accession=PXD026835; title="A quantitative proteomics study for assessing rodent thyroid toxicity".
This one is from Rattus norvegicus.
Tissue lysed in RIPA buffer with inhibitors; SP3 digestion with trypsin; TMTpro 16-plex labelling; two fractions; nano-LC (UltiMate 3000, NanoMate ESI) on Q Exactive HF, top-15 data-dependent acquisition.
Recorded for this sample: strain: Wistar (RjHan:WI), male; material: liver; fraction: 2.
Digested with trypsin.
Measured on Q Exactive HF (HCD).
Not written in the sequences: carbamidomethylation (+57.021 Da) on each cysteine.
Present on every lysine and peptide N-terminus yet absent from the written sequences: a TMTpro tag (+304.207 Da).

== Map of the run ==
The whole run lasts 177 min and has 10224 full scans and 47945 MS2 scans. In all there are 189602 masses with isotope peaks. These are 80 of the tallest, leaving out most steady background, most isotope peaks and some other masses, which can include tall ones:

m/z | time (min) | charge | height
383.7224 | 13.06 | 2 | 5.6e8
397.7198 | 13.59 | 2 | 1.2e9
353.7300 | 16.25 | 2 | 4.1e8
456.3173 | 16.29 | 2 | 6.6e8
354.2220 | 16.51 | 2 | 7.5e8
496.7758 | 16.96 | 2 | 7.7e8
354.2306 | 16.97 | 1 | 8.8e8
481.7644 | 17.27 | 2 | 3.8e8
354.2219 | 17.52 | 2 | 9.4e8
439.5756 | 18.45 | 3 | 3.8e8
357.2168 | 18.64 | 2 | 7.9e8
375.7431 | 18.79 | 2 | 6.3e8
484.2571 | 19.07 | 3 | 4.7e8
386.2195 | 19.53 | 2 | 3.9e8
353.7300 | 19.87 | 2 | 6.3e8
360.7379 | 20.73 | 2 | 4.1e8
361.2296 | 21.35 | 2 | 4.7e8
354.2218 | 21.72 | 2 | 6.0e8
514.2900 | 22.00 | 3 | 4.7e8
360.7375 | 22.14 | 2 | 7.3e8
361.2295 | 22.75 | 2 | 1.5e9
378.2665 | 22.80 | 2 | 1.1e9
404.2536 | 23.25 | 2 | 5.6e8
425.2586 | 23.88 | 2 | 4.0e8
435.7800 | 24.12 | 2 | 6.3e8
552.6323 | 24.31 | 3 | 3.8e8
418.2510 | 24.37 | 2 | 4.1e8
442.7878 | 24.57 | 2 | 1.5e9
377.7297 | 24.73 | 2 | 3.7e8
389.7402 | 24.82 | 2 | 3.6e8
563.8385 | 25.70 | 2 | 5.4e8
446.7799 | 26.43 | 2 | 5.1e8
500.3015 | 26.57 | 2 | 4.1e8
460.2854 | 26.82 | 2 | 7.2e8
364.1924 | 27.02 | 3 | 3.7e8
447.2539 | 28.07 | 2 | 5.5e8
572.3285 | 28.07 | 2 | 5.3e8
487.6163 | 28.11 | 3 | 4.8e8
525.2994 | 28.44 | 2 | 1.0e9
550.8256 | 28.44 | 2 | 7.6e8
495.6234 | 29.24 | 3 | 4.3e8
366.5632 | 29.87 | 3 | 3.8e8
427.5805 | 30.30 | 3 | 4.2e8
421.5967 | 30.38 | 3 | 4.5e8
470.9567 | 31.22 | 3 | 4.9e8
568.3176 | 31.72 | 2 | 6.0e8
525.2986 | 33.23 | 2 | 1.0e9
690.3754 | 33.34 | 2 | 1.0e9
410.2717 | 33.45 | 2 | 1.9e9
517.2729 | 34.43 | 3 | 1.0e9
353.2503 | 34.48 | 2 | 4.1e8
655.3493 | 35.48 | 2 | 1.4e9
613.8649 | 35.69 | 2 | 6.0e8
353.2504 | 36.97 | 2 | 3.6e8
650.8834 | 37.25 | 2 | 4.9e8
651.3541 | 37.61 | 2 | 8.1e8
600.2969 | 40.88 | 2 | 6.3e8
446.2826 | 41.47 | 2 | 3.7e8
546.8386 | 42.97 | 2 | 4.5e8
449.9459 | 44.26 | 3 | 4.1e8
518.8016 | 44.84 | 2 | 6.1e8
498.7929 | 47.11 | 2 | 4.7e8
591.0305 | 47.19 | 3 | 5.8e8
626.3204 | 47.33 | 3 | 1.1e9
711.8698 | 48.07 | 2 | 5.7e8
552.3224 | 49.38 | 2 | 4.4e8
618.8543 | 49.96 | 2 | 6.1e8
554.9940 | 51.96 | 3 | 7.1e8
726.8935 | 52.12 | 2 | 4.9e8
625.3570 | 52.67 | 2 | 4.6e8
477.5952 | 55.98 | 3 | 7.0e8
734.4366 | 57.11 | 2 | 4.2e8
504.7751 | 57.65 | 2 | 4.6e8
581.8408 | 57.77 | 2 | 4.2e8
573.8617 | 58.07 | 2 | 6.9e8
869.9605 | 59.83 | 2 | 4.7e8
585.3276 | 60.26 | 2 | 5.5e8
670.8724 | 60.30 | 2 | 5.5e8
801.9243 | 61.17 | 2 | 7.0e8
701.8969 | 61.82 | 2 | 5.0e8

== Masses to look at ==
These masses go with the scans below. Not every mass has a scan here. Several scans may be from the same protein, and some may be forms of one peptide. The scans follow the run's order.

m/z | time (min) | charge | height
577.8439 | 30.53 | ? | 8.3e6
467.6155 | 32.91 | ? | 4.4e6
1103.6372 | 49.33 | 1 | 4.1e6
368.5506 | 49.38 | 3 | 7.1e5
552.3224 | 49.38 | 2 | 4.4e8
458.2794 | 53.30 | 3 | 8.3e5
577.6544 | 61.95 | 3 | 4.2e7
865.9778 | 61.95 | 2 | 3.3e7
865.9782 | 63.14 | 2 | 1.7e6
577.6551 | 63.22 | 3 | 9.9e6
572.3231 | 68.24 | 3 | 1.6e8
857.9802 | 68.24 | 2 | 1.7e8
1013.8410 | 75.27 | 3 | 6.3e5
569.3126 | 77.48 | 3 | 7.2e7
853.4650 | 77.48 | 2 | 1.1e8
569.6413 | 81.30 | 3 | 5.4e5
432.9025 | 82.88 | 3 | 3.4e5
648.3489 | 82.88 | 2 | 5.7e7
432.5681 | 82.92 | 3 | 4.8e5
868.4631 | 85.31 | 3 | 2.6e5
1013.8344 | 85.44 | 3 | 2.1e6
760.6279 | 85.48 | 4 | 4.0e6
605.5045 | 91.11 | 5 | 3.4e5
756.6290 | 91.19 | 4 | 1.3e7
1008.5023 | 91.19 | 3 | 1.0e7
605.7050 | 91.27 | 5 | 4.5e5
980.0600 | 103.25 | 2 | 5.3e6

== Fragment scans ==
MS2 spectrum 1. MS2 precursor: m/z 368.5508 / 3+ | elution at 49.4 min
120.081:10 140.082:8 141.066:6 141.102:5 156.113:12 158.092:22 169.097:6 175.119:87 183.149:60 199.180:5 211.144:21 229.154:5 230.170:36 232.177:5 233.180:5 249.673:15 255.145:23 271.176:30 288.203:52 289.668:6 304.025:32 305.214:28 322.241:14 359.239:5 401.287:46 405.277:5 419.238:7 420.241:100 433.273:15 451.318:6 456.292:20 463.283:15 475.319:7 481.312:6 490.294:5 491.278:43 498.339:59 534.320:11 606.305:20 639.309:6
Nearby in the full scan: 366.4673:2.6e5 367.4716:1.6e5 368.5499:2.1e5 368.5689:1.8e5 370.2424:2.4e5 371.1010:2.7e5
Candidate: DADPILR (prob. 99%)
From: Carbamoyl-phosphate synthase [ammonia], mitochondrial (Cps1, P07756)
Marked peaks:
y1 +R: 175.119
y2 +L: 288.203
y3 +I: 401.287
y4 +P: 498.339
y4 2+: 249.673
b1 +D: 420.241
b2 +A: 491.278
b3 +D: 606.305
y1-NH3: 158.092
y2-NH3: 271.176
y4-NH3: 481.312
a2: 463.283
internal-PI-CO: 183.149
internal-PI: 211.144
cleaved tag: 305.214

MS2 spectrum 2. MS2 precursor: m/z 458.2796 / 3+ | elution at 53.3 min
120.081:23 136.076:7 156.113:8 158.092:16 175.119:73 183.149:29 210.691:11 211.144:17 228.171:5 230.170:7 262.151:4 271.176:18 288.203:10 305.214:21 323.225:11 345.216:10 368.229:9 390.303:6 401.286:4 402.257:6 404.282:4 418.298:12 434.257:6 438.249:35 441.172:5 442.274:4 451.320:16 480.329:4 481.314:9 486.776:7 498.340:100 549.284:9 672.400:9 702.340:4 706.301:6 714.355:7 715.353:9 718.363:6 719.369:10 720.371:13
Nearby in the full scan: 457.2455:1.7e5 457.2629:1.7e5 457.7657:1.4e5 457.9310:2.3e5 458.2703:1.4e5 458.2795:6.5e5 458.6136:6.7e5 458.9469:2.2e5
Relative to scan 1, the neutral mass is about 269.19 Da heavier. The peaks in common include scan 1's y1, y2, y3 and y4.
Candidate: LRDADPILR (prob. 99%)
From: Carbamoyl-phosphate synthase [ammonia], mitochondrial (Cps1, P07756)
Marked peaks:
y1 +R: 175.119
y2 +L: 288.203
y3 +I: 401.286
y4 +P: 498.340
b1 +L: 418.298
b3 2+ +RD: 345.216
b5 2+ +AD: 438.249
b6 2+ +P: 486.776
y1-NH3: 158.092
y2-NH3: 271.176
y4-H2O: 480.329
y4-NH3: 481.314
b3-NH3: 672.400
a1: 390.303
internal-PI-CO: 183.149
internal-PI: 211.144
cleaved tag: 305.214

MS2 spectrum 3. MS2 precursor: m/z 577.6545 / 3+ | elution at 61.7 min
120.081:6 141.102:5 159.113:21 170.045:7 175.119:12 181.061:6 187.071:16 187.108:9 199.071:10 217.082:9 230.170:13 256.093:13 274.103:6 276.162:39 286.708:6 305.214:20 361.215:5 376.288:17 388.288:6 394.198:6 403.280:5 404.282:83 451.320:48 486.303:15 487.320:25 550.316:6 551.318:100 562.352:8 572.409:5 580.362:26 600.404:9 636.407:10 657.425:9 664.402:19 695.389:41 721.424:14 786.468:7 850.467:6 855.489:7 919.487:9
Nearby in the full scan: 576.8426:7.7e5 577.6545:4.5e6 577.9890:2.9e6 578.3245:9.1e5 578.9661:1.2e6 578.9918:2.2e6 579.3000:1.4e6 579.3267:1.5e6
Candidate: VM[+15.9949]IGESVDEK (prob. 99%)
From: Carbamoyl-phosphate synthase [ammonia], mitochondrial (Cps1, P07756)
Marked peaks:
y1 +K: 451.320
y2 +E: 580.362
y3 +D: 695.389
b1 +V: 404.282
b2 +M[+15.9949]: 551.318
b3 +I: 664.402
b4 +G: 721.424
b5 +E: 850.467
y2-H2O: 562.352
b2-CH4SO: 487.320
b3-CH4SO: 600.404
b4-CH4SO: 657.425
b5-CH4SO: 786.468
b6-H2O: 919.487
a1: 376.288
a3: 636.407
internal-SV-CO: 159.113
internal-GE: 187.071
internal-SV: 187.108
internal-ES-H2O: 199.071
internal-ES: 217.082
internal-GES-H2O: 256.093
internal-GES: 274.103
cleaved tag: 305.214

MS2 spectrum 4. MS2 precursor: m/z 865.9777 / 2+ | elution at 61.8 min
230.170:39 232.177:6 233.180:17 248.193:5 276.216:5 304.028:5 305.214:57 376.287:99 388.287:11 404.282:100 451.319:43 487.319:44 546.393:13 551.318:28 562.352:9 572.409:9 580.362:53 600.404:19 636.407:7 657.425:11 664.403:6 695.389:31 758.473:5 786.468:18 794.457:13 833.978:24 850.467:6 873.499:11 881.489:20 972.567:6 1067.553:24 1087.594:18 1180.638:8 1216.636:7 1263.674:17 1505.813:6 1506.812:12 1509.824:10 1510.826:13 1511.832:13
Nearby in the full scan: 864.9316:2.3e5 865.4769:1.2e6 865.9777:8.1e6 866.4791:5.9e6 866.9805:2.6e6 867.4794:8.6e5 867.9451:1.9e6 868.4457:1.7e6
The same neutral mass as scan 3, in a different charge state and at about the same time. The peaks in common include scan 3's b1, b2, b3, b5, y1, y2 and y3.
Candidate: VM[+15.9949]IGESVDEK (prob. 99%)
From: Carbamoyl-phosphate synthase [ammonia], mitochondrial (Cps1, P07756)
Marked peaks:
y1 +K: 451.319
y2 +E: 580.362
y3 +D: 695.389
y4 +V: 794.457
y5 +S: 881.489
y7 +GE: 1067.553
y8 +I: 1180.638
b1 +V: 404.282
b2 +M[+15.9949]: 551.318
b3 +I: 664.403
b5 +GE: 850.467
y2-H2O: 562.352
y9-CH4SO: 1263.674
b2-CH4SO: 487.319
b3-CH4SO: 600.404
b4-CH4SO: 657.425
b5-CH4SO: 786.468
b6-CH4SO: 873.499
b7-CH4SO: 972.567
b8-CH4SO: 1087.594
b9-CH4SO: 1216.636
a1: 376.287
a3: 636.407
p-CH4SO 2+: 833.978
cleaved tag: 305.214

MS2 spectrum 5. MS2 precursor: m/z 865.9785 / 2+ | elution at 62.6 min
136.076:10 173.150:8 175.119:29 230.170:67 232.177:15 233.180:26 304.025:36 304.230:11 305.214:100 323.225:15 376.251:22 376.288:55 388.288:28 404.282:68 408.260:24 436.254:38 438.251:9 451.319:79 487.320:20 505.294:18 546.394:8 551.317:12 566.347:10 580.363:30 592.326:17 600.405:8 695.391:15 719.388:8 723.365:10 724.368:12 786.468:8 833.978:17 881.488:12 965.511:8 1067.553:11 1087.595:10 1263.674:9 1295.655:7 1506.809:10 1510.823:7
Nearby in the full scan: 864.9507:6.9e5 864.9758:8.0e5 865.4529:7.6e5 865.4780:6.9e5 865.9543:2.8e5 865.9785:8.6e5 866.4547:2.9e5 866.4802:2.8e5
Same neutral mass as scan 3, in a different charge state. Recurring here: scan 3's b1, b2, y1, y2 and y3.
Candidate: VM[+15.9949]IGESVDEK (prob. 99%)
From: Carbamoyl-phosphate synthase [ammonia], mitochondrial (Cps1, P07756)
Marked peaks:
y1 +K: 451.319
y2 +E: 580.363
y3 +D: 695.391
y5 +SV: 881.488
y7 +GE: 1067.553
b1 +V: 404.282
b2 +M[+15.9949]: 551.317
y9-CH4SO: 1263.674
b2-CH4SO: 487.320
b3-CH4SO: 600.405
b5-CH4SO: 786.468
b8-CH4SO: 1087.595
a1: 376.288
p-CH4SO 2+: 833.978
cleaved tag: 305.214

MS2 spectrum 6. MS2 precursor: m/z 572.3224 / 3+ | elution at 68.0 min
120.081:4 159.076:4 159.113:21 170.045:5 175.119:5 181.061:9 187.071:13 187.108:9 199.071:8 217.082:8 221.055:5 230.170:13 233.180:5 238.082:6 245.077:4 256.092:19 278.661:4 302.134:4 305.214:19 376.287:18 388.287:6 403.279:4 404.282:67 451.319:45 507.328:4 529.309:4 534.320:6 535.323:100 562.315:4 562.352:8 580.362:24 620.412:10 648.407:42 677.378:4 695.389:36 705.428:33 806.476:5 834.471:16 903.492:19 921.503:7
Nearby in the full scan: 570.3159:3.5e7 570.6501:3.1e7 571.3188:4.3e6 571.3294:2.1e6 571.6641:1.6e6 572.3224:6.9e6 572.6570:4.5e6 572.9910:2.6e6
Compared with scan 4, the neutral mass is about 16.00 Da lighter. Recurring here: scan 4's b1, y1, y2 and y3. Moved by the same mass: scan 4's b2 to 535.323, b3 to 648.407, b5 to 834.471.
Candidate: VMIGESVDEK (prob. 99%)
From: Carbamoyl-phosphate synthase [ammonia], mitochondrial (Cps1, P07756)
Marked peaks:
y1 +K: 451.319
y2 +E: 580.362
y3 +D: 695.389
b1 +V: 404.282
b2 +M: 535.323
b3 +I: 648.407
b4 +G: 705.428
b5 +E: 834.471
b6 +S: 921.503
y2-H2O: 562.352
y3-H2O: 677.378
b6-H2O: 903.492
a1: 376.287
a2: 507.328
a3: 620.412
a5: 806.476
internal-GE-CO: 159.076
internal-SV-CO: 159.113
internal-GE: 187.071
internal-SV: 187.108
internal-ES-H2O: 199.071
internal-ES: 217.082
internal-DE: 245.077
internal-SVD: 302.134
cleaved tag: 305.214

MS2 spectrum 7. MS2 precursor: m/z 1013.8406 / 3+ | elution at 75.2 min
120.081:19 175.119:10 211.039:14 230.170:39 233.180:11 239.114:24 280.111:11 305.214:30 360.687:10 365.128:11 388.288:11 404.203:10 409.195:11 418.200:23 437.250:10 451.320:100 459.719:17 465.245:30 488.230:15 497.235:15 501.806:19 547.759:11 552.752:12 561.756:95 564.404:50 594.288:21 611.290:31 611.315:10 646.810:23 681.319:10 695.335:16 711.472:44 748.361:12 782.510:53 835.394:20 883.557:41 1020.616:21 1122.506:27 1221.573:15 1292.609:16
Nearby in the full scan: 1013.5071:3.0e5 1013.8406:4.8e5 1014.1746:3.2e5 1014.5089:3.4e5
Candidate: CEM[+15.9949]ASTGEVACFGEGIHTAFLK (prob. 90%)
From: Carbamoyl-phosphate synthase [ammonia], mitochondrial (Cps1, P07756)
Marked peaks:
y1 +K: 451.320
y2 +L: 564.404
y3 +F: 711.472
y4 +A: 782.510
y5 +T: 883.557
y6 +H: 1020.616
b1 +C: 465.245
b2 +E: 594.288
y6-H2O 2+: 501.806
b4-CH4SO: 748.361
b5-CH4SO: 835.394
b8-CH4SO: 1122.506
b9-CH4SO: 1221.573
b10-CH4SO: 1292.609
a1: 437.250
internal-HT: 239.114
internal-CFG: 365.128
Imm-F: 120.081
cleaved tag: 305.214

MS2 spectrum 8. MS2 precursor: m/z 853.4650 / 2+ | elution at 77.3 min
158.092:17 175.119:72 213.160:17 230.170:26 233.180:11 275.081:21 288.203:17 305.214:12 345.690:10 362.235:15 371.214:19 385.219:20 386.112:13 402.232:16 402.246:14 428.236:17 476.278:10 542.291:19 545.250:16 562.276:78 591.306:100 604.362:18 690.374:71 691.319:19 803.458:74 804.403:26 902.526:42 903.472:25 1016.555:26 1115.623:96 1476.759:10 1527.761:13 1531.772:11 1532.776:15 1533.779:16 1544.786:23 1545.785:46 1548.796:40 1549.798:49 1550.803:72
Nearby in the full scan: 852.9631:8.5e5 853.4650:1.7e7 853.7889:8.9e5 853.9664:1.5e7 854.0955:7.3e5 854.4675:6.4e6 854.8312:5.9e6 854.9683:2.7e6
Candidate: GNDVLVIECNLR (prob. 99%)
From: Carbamoyl-phosphate synthase [ammonia], mitochondrial (Cps1, P07756)
Marked peaks:
y1 +R: 175.119
y2 +L: 288.203
y3 +N: 402.246
y4 +C: 562.276
y5 +E: 691.319
y6 +I: 804.403
y7 +V: 903.472
y8 +L: 1016.555
y9 +V: 1115.623
b1 +G: 362.235
b2 +N: 476.278
b3 +D: 591.306
b4 +V: 690.374
b5 +L: 803.458
b6 +V: 902.526
y1-NH3: 158.092
y3-NH3: 385.219
y4-NH3: 545.250
internal-VL: 213.160
internal-CN: 275.081
cleaved tag: 305.214

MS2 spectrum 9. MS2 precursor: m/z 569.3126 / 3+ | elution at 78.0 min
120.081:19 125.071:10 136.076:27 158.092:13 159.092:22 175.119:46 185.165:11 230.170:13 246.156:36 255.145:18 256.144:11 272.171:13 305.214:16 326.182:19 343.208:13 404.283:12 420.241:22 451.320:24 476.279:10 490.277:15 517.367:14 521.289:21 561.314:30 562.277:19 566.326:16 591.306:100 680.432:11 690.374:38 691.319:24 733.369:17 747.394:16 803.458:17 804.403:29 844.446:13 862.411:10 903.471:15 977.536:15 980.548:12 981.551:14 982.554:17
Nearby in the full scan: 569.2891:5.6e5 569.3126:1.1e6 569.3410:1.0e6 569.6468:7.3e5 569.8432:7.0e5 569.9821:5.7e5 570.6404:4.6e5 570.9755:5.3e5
Same neutral mass as scan 8, at another charge. Shared peaks include that scan's b3, b4, b5, y1, y4, y5, y6 and y7.
Candidate: GNDVLVIECNLR (prob. 99%)
From: Carbamoyl-phosphate synthase [ammonia], mitochondrial (Cps1, P07756)
Marked peaks:
y1 +R: 175.119
y4 +CNL: 562.277
y5 +E: 691.319
y6 +I: 804.403
y7 +V: 903.471
b2 +GN: 476.279
b3 +D: 591.306
b4 +V: 690.374
b5 +L: 803.458
y1-NH3: 158.092
cleaved tag: 305.214

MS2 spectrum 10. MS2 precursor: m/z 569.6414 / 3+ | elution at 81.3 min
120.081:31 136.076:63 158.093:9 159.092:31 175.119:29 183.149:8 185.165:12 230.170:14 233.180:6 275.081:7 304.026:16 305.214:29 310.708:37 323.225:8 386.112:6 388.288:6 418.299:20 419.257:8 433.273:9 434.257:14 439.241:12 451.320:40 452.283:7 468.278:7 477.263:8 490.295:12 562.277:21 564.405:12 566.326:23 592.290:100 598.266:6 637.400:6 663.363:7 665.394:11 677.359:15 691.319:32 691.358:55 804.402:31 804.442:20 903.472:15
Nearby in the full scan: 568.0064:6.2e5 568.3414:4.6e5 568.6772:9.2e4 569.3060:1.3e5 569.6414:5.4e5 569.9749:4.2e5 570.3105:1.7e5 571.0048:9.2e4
Compared with scan 9, this peptide measures about 0.99 Da heavier. Shared peaks include that scan's y1, y4, y5, y6 and y7. Shifted by that mass: scan 9's b2 to 477.263, b3 to 592.290, b4 to 691.358, b5 to 804.442.
Candidate: GN[+0.9840]DVLVIECNLR (prob. 98%)
From: Carbamoyl-phosphate synthase [ammonia], mitochondrial (Cps1, P07756)
Marked peaks:
y1 +R: 175.119
y4 +CNL: 562.277
y5 +E: 691.319
y6 +I: 804.402
y7 +V: 903.472
b2 +GN[+0.9840]: 477.263
b3 +D: 592.290
b4 +V: 691.358
b5 +L: 804.442
y1-NH3: 158.093
a4: 663.363
internal-CN: 275.081
cleaved tag: 305.214

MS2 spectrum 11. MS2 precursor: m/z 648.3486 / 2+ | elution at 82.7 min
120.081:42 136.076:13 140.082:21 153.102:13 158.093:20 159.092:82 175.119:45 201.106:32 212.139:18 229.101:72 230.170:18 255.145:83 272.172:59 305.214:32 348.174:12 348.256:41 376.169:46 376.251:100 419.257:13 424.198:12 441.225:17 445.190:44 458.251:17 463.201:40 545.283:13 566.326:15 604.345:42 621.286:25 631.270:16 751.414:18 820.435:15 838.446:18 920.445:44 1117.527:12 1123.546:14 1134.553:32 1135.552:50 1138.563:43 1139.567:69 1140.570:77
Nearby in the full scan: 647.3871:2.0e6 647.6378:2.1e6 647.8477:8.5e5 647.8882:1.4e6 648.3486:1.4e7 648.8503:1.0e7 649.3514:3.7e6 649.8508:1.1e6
Candidate: APMFSWPR (prob. 99%)
From: Carbamoyl-phosphate synthase [ammonia], mitochondrial (Cps1, P07756)
Marked peaks:
y1 +R: 175.119
y2 +P: 272.172
y3 +W: 458.251
y4 +S: 545.283
y7 +PMF: 920.445
b1 +A: 376.251
b3 +PM: 604.345
b4 +F: 751.414
b5 +S: 838.446
y1-NH3: 158.093
y2-NH3: 255.145
y3-NH3: 441.225
b5-H2O: 820.435
a1: 348.256
internal-PM-CO: 201.106
internal-PM: 229.101
internal-PMF: 376.169
internal-PMFS: 463.201
Imm-F: 120.081
Imm-W: 159.092
cleaved tag: 305.214

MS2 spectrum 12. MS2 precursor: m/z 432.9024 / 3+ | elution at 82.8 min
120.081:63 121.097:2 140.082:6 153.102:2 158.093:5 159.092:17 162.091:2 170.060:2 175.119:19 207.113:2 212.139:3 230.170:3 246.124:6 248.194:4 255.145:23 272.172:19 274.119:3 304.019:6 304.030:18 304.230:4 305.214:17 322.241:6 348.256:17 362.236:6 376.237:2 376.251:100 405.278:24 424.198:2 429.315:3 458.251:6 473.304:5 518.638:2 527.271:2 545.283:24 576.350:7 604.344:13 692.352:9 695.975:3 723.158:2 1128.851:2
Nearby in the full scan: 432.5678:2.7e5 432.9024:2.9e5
Candidate: APMFSWPR picked at isotope +1 (prob. 99%)
From: Carbamoyl-phosphate synthase [ammonia], mitochondrial (Cps1, P07756)
Marked peaks:
y1 +R: 175.119
y2 +P: 272.172
y3 +W: 458.251
y4 +S: 545.283
y5 +F: 692.352
b1 +A: 376.251
b2 +P: 473.304
b3 +M: 604.344
y1-NH3: 158.093
y2-NH3: 255.145
y4-H2O: 527.271
a1: 348.256
a3: 576.350
internal-SW-CO: 246.124
internal-SW: 274.119
Imm-F: 120.081
Imm-W: 159.092
cleaved tag: 305.214

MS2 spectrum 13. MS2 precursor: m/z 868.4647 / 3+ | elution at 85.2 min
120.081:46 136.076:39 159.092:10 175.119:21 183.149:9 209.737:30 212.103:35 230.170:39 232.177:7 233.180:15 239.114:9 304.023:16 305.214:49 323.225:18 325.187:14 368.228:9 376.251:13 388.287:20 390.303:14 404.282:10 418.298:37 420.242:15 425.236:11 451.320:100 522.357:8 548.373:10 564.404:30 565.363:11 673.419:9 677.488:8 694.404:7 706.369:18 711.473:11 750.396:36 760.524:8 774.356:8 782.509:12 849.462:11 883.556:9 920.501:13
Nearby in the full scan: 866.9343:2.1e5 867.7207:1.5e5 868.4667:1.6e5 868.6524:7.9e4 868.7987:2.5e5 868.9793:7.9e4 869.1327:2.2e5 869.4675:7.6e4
Relative to scan 7, this peptide measures about 436.13 Da lighter. Recurring here: that scan's y1, y2, y3, y4 and y5.
Candidate: ASTGEVACFGEGIHTAFLK (prob. 99%)
From: Carbamoyl-phosphate synthase [ammonia], mitochondrial (Cps1, P07756)
Marked peaks:
y1 +K: 451.320
y2 +L: 564.404
y3 +F: 711.473
y4 +A: 782.509
y5 +T: 883.556
b1 +A: 376.251
b5: 750.396
b6 +V: 849.462
b7 +A: 920.501
Imm-F: 120.081
cleaved tag: 305.214

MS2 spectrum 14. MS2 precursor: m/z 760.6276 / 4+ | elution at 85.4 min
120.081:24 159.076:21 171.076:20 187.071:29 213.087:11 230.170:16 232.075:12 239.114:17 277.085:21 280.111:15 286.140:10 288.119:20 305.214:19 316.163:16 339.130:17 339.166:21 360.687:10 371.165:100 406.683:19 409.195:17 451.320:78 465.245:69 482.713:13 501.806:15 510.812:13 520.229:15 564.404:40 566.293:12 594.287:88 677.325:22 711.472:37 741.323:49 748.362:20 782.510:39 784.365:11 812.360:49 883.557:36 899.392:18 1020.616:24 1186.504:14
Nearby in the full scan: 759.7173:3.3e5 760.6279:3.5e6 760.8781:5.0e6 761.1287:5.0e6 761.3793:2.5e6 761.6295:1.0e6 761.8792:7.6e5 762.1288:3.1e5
Same neutral mass as scan 7, at another charge, but 10 min later. Recurring here: scan 7's b1, b2, y1, y2, y3, y4, y5 and y6.
Candidate: CEM[+15.9949]ASTGEVACFGEGIHTAFLK (prob. 99%)
From: Carbamoyl-phosphate synthase [ammonia], mitochondrial (Cps1, P07756)
Marked peaks:
y1 +K: 451.320
y2 +L: 564.404
y3 +F: 711.472
y4 +A: 782.510
y5 +T: 883.557
y6 +H: 1020.616
y6 2+: 510.812
b1 +C: 465.245
b2 +E: 594.287
b3 +M[+15.9949]: 741.323
b4 +A: 812.360
b5 +S: 899.392
b8 +TGE: 1186.504
y6-H2O 2+: 501.806
b3-CH4SO: 677.325
b4-CH4SO: 748.362
a2: 566.293
a4: 784.365
internal-AS: 159.076
internal-GE: 187.071
internal-AC: 232.075
internal-HT: 239.114
internal-EM[+15.9949]: 277.085
internal-GEV: 286.140
internal-TGE: 288.119
Imm-F: 120.081
cleaved tag: 305.214

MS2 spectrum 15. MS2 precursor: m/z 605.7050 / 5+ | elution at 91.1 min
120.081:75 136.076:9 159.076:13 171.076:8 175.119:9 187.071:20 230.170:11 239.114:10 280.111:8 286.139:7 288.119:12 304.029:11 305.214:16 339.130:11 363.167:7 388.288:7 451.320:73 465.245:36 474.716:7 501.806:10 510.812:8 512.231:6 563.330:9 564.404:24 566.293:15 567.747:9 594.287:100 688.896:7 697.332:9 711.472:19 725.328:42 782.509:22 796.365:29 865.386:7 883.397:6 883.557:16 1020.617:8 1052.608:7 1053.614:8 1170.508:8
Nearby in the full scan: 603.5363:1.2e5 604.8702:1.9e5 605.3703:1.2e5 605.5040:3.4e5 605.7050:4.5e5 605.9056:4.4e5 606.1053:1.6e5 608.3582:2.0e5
Candidate: CEMASTGEVACFGEGIHTAFLK picked at isotope +1 (prob. 99%)
From: Carbamoyl-phosphate synthase [ammonia], mitochondrial (Cps1, P07756)
Marked peaks:
y1 +K: 451.320
y2 +L: 564.404
y3 +F: 711.472
y4 +A: 782.509
y5 +T: 883.557
y6 +H: 1020.617
y6 2+: 510.812
y10 2+: 688.896
b1 +C: 465.245
b2 +E: 594.287
b3 +M: 725.328
b4 +A: 796.365
b5 +S: 883.397
b8 +TGE: 1170.508
y6-H2O 2+: 501.806
b5-H2O: 865.386
a2: 566.293
a3: 697.332
internal-AS: 159.076
internal-GE: 187.071
internal-HT: 239.114
internal-GEV: 286.139
internal-TGE: 288.119
Imm-F: 120.081
cleaved tag: 305.214

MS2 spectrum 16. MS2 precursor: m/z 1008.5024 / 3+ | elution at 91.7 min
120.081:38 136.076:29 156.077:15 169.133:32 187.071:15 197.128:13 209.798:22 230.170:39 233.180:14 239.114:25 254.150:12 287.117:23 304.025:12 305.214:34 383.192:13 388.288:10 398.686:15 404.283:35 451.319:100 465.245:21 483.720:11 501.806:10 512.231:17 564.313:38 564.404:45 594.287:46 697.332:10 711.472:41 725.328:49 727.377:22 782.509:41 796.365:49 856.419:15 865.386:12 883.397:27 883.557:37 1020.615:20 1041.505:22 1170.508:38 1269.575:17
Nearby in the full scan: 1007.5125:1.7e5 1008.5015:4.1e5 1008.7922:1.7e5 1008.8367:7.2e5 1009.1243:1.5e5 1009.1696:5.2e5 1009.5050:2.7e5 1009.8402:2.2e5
Relative to scan 14, the neutral mass is about 16.00 Da lighter. Shared peaks include scan 14's b1, b2, y1, y2, y3, y4, y5 and y6. Moved by the same mass: that scan's b3 to 725.328, b4 to 796.365, b5 to 883.397, b8 to 1170.508.
Candidate: CEMASTGEVACFGEGIHTAFLK (prob. 99%)
From: Carbamoyl-phosphate synthase [ammonia], mitochondrial (Cps1, P07756)
Marked peaks:
y1 +K: 451.319
y2 +L: 564.404
y3 +F: 711.472
y4 +A: 782.509
y5 +T: 883.557
y6 +H: 1020.615
b1 +C: 465.245
b2 +E: 594.287
b3 +M: 725.328
b4 +A: 796.365
b5 +S: 883.397
b8 +TGE: 1170.508
b9 +V: 1269.575
y6-H2O 2+: 501.806
b5-H2O: 865.386
a3: 697.332
internal-GE: 187.071
internal-HT: 239.114
Imm-F: 120.081
cleaved tag: 305.214

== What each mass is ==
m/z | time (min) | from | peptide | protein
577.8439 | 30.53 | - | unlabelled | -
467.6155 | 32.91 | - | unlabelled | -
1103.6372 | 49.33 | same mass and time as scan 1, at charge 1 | DADPILR | Cps1
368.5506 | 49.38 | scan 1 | DADPILR | Cps1
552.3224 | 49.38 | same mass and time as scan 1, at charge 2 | DADPILR | Cps1
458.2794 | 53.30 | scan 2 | LRDADPILR | Cps1
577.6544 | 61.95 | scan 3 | VM[+15.9949]IGESVDEK | Cps1
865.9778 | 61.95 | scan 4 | VM[+15.9949]IGESVDEK | Cps1
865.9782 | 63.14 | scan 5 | VM[+15.9949]IGESVDEK | Cps1
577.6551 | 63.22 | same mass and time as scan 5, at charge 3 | VM[+15.9949]IGESVDEK | Cps1
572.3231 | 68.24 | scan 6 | VMIGESVDEK | Cps1
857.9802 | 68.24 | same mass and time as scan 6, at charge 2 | VMIGESVDEK | Cps1
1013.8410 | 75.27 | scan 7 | CEM[+15.9949]ASTGEVACFGEGIHTAFLK | Cps1
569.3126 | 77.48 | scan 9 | GNDVLVIECNLR | Cps1
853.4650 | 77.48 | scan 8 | GNDVLVIECNLR | Cps1
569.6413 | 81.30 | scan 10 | GN[+0.9840]DVLVIECNLR | Cps1
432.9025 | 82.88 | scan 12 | APMFSWPR picked at isotope +1 | Cps1
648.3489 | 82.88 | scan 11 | APMFSWPR | Cps1
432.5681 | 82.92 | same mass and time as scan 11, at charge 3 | APMFSWPR | Cps1
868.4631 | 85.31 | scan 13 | ASTGEVACFGEGIHTAFLK | Cps1
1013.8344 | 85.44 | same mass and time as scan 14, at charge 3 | CEM[+15.9949]ASTGEVACFGEGIHTAFLK | Cps1
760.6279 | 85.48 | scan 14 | CEM[+15.9949]ASTGEVACFGEGIHTAFLK | Cps1
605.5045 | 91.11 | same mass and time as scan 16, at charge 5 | CEMASTGEVACFGEGIHTAFLK | Cps1
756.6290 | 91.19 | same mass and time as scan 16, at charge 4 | CEMASTGEVACFGEGIHTAFLK | Cps1
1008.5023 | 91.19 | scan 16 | CEMASTGEVACFGEGIHTAFLK | Cps1
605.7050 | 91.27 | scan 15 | CEMASTGEVACFGEGIHTAFLK picked at isotope +1 | Cps1
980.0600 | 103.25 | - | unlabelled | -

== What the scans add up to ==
- Scans 1, 2, 3, 4, 5, 6, 7, 8, 9, 10, 11, 12, 13, 14, 15 and 16: 7 peptides of Carbamoyl-phosphate synthase [ammonia], mitochondrial (Cps1, P07756). These scans cover residues 1248-1259, 1282-1291 and 1310-1348 of its 1500 residues.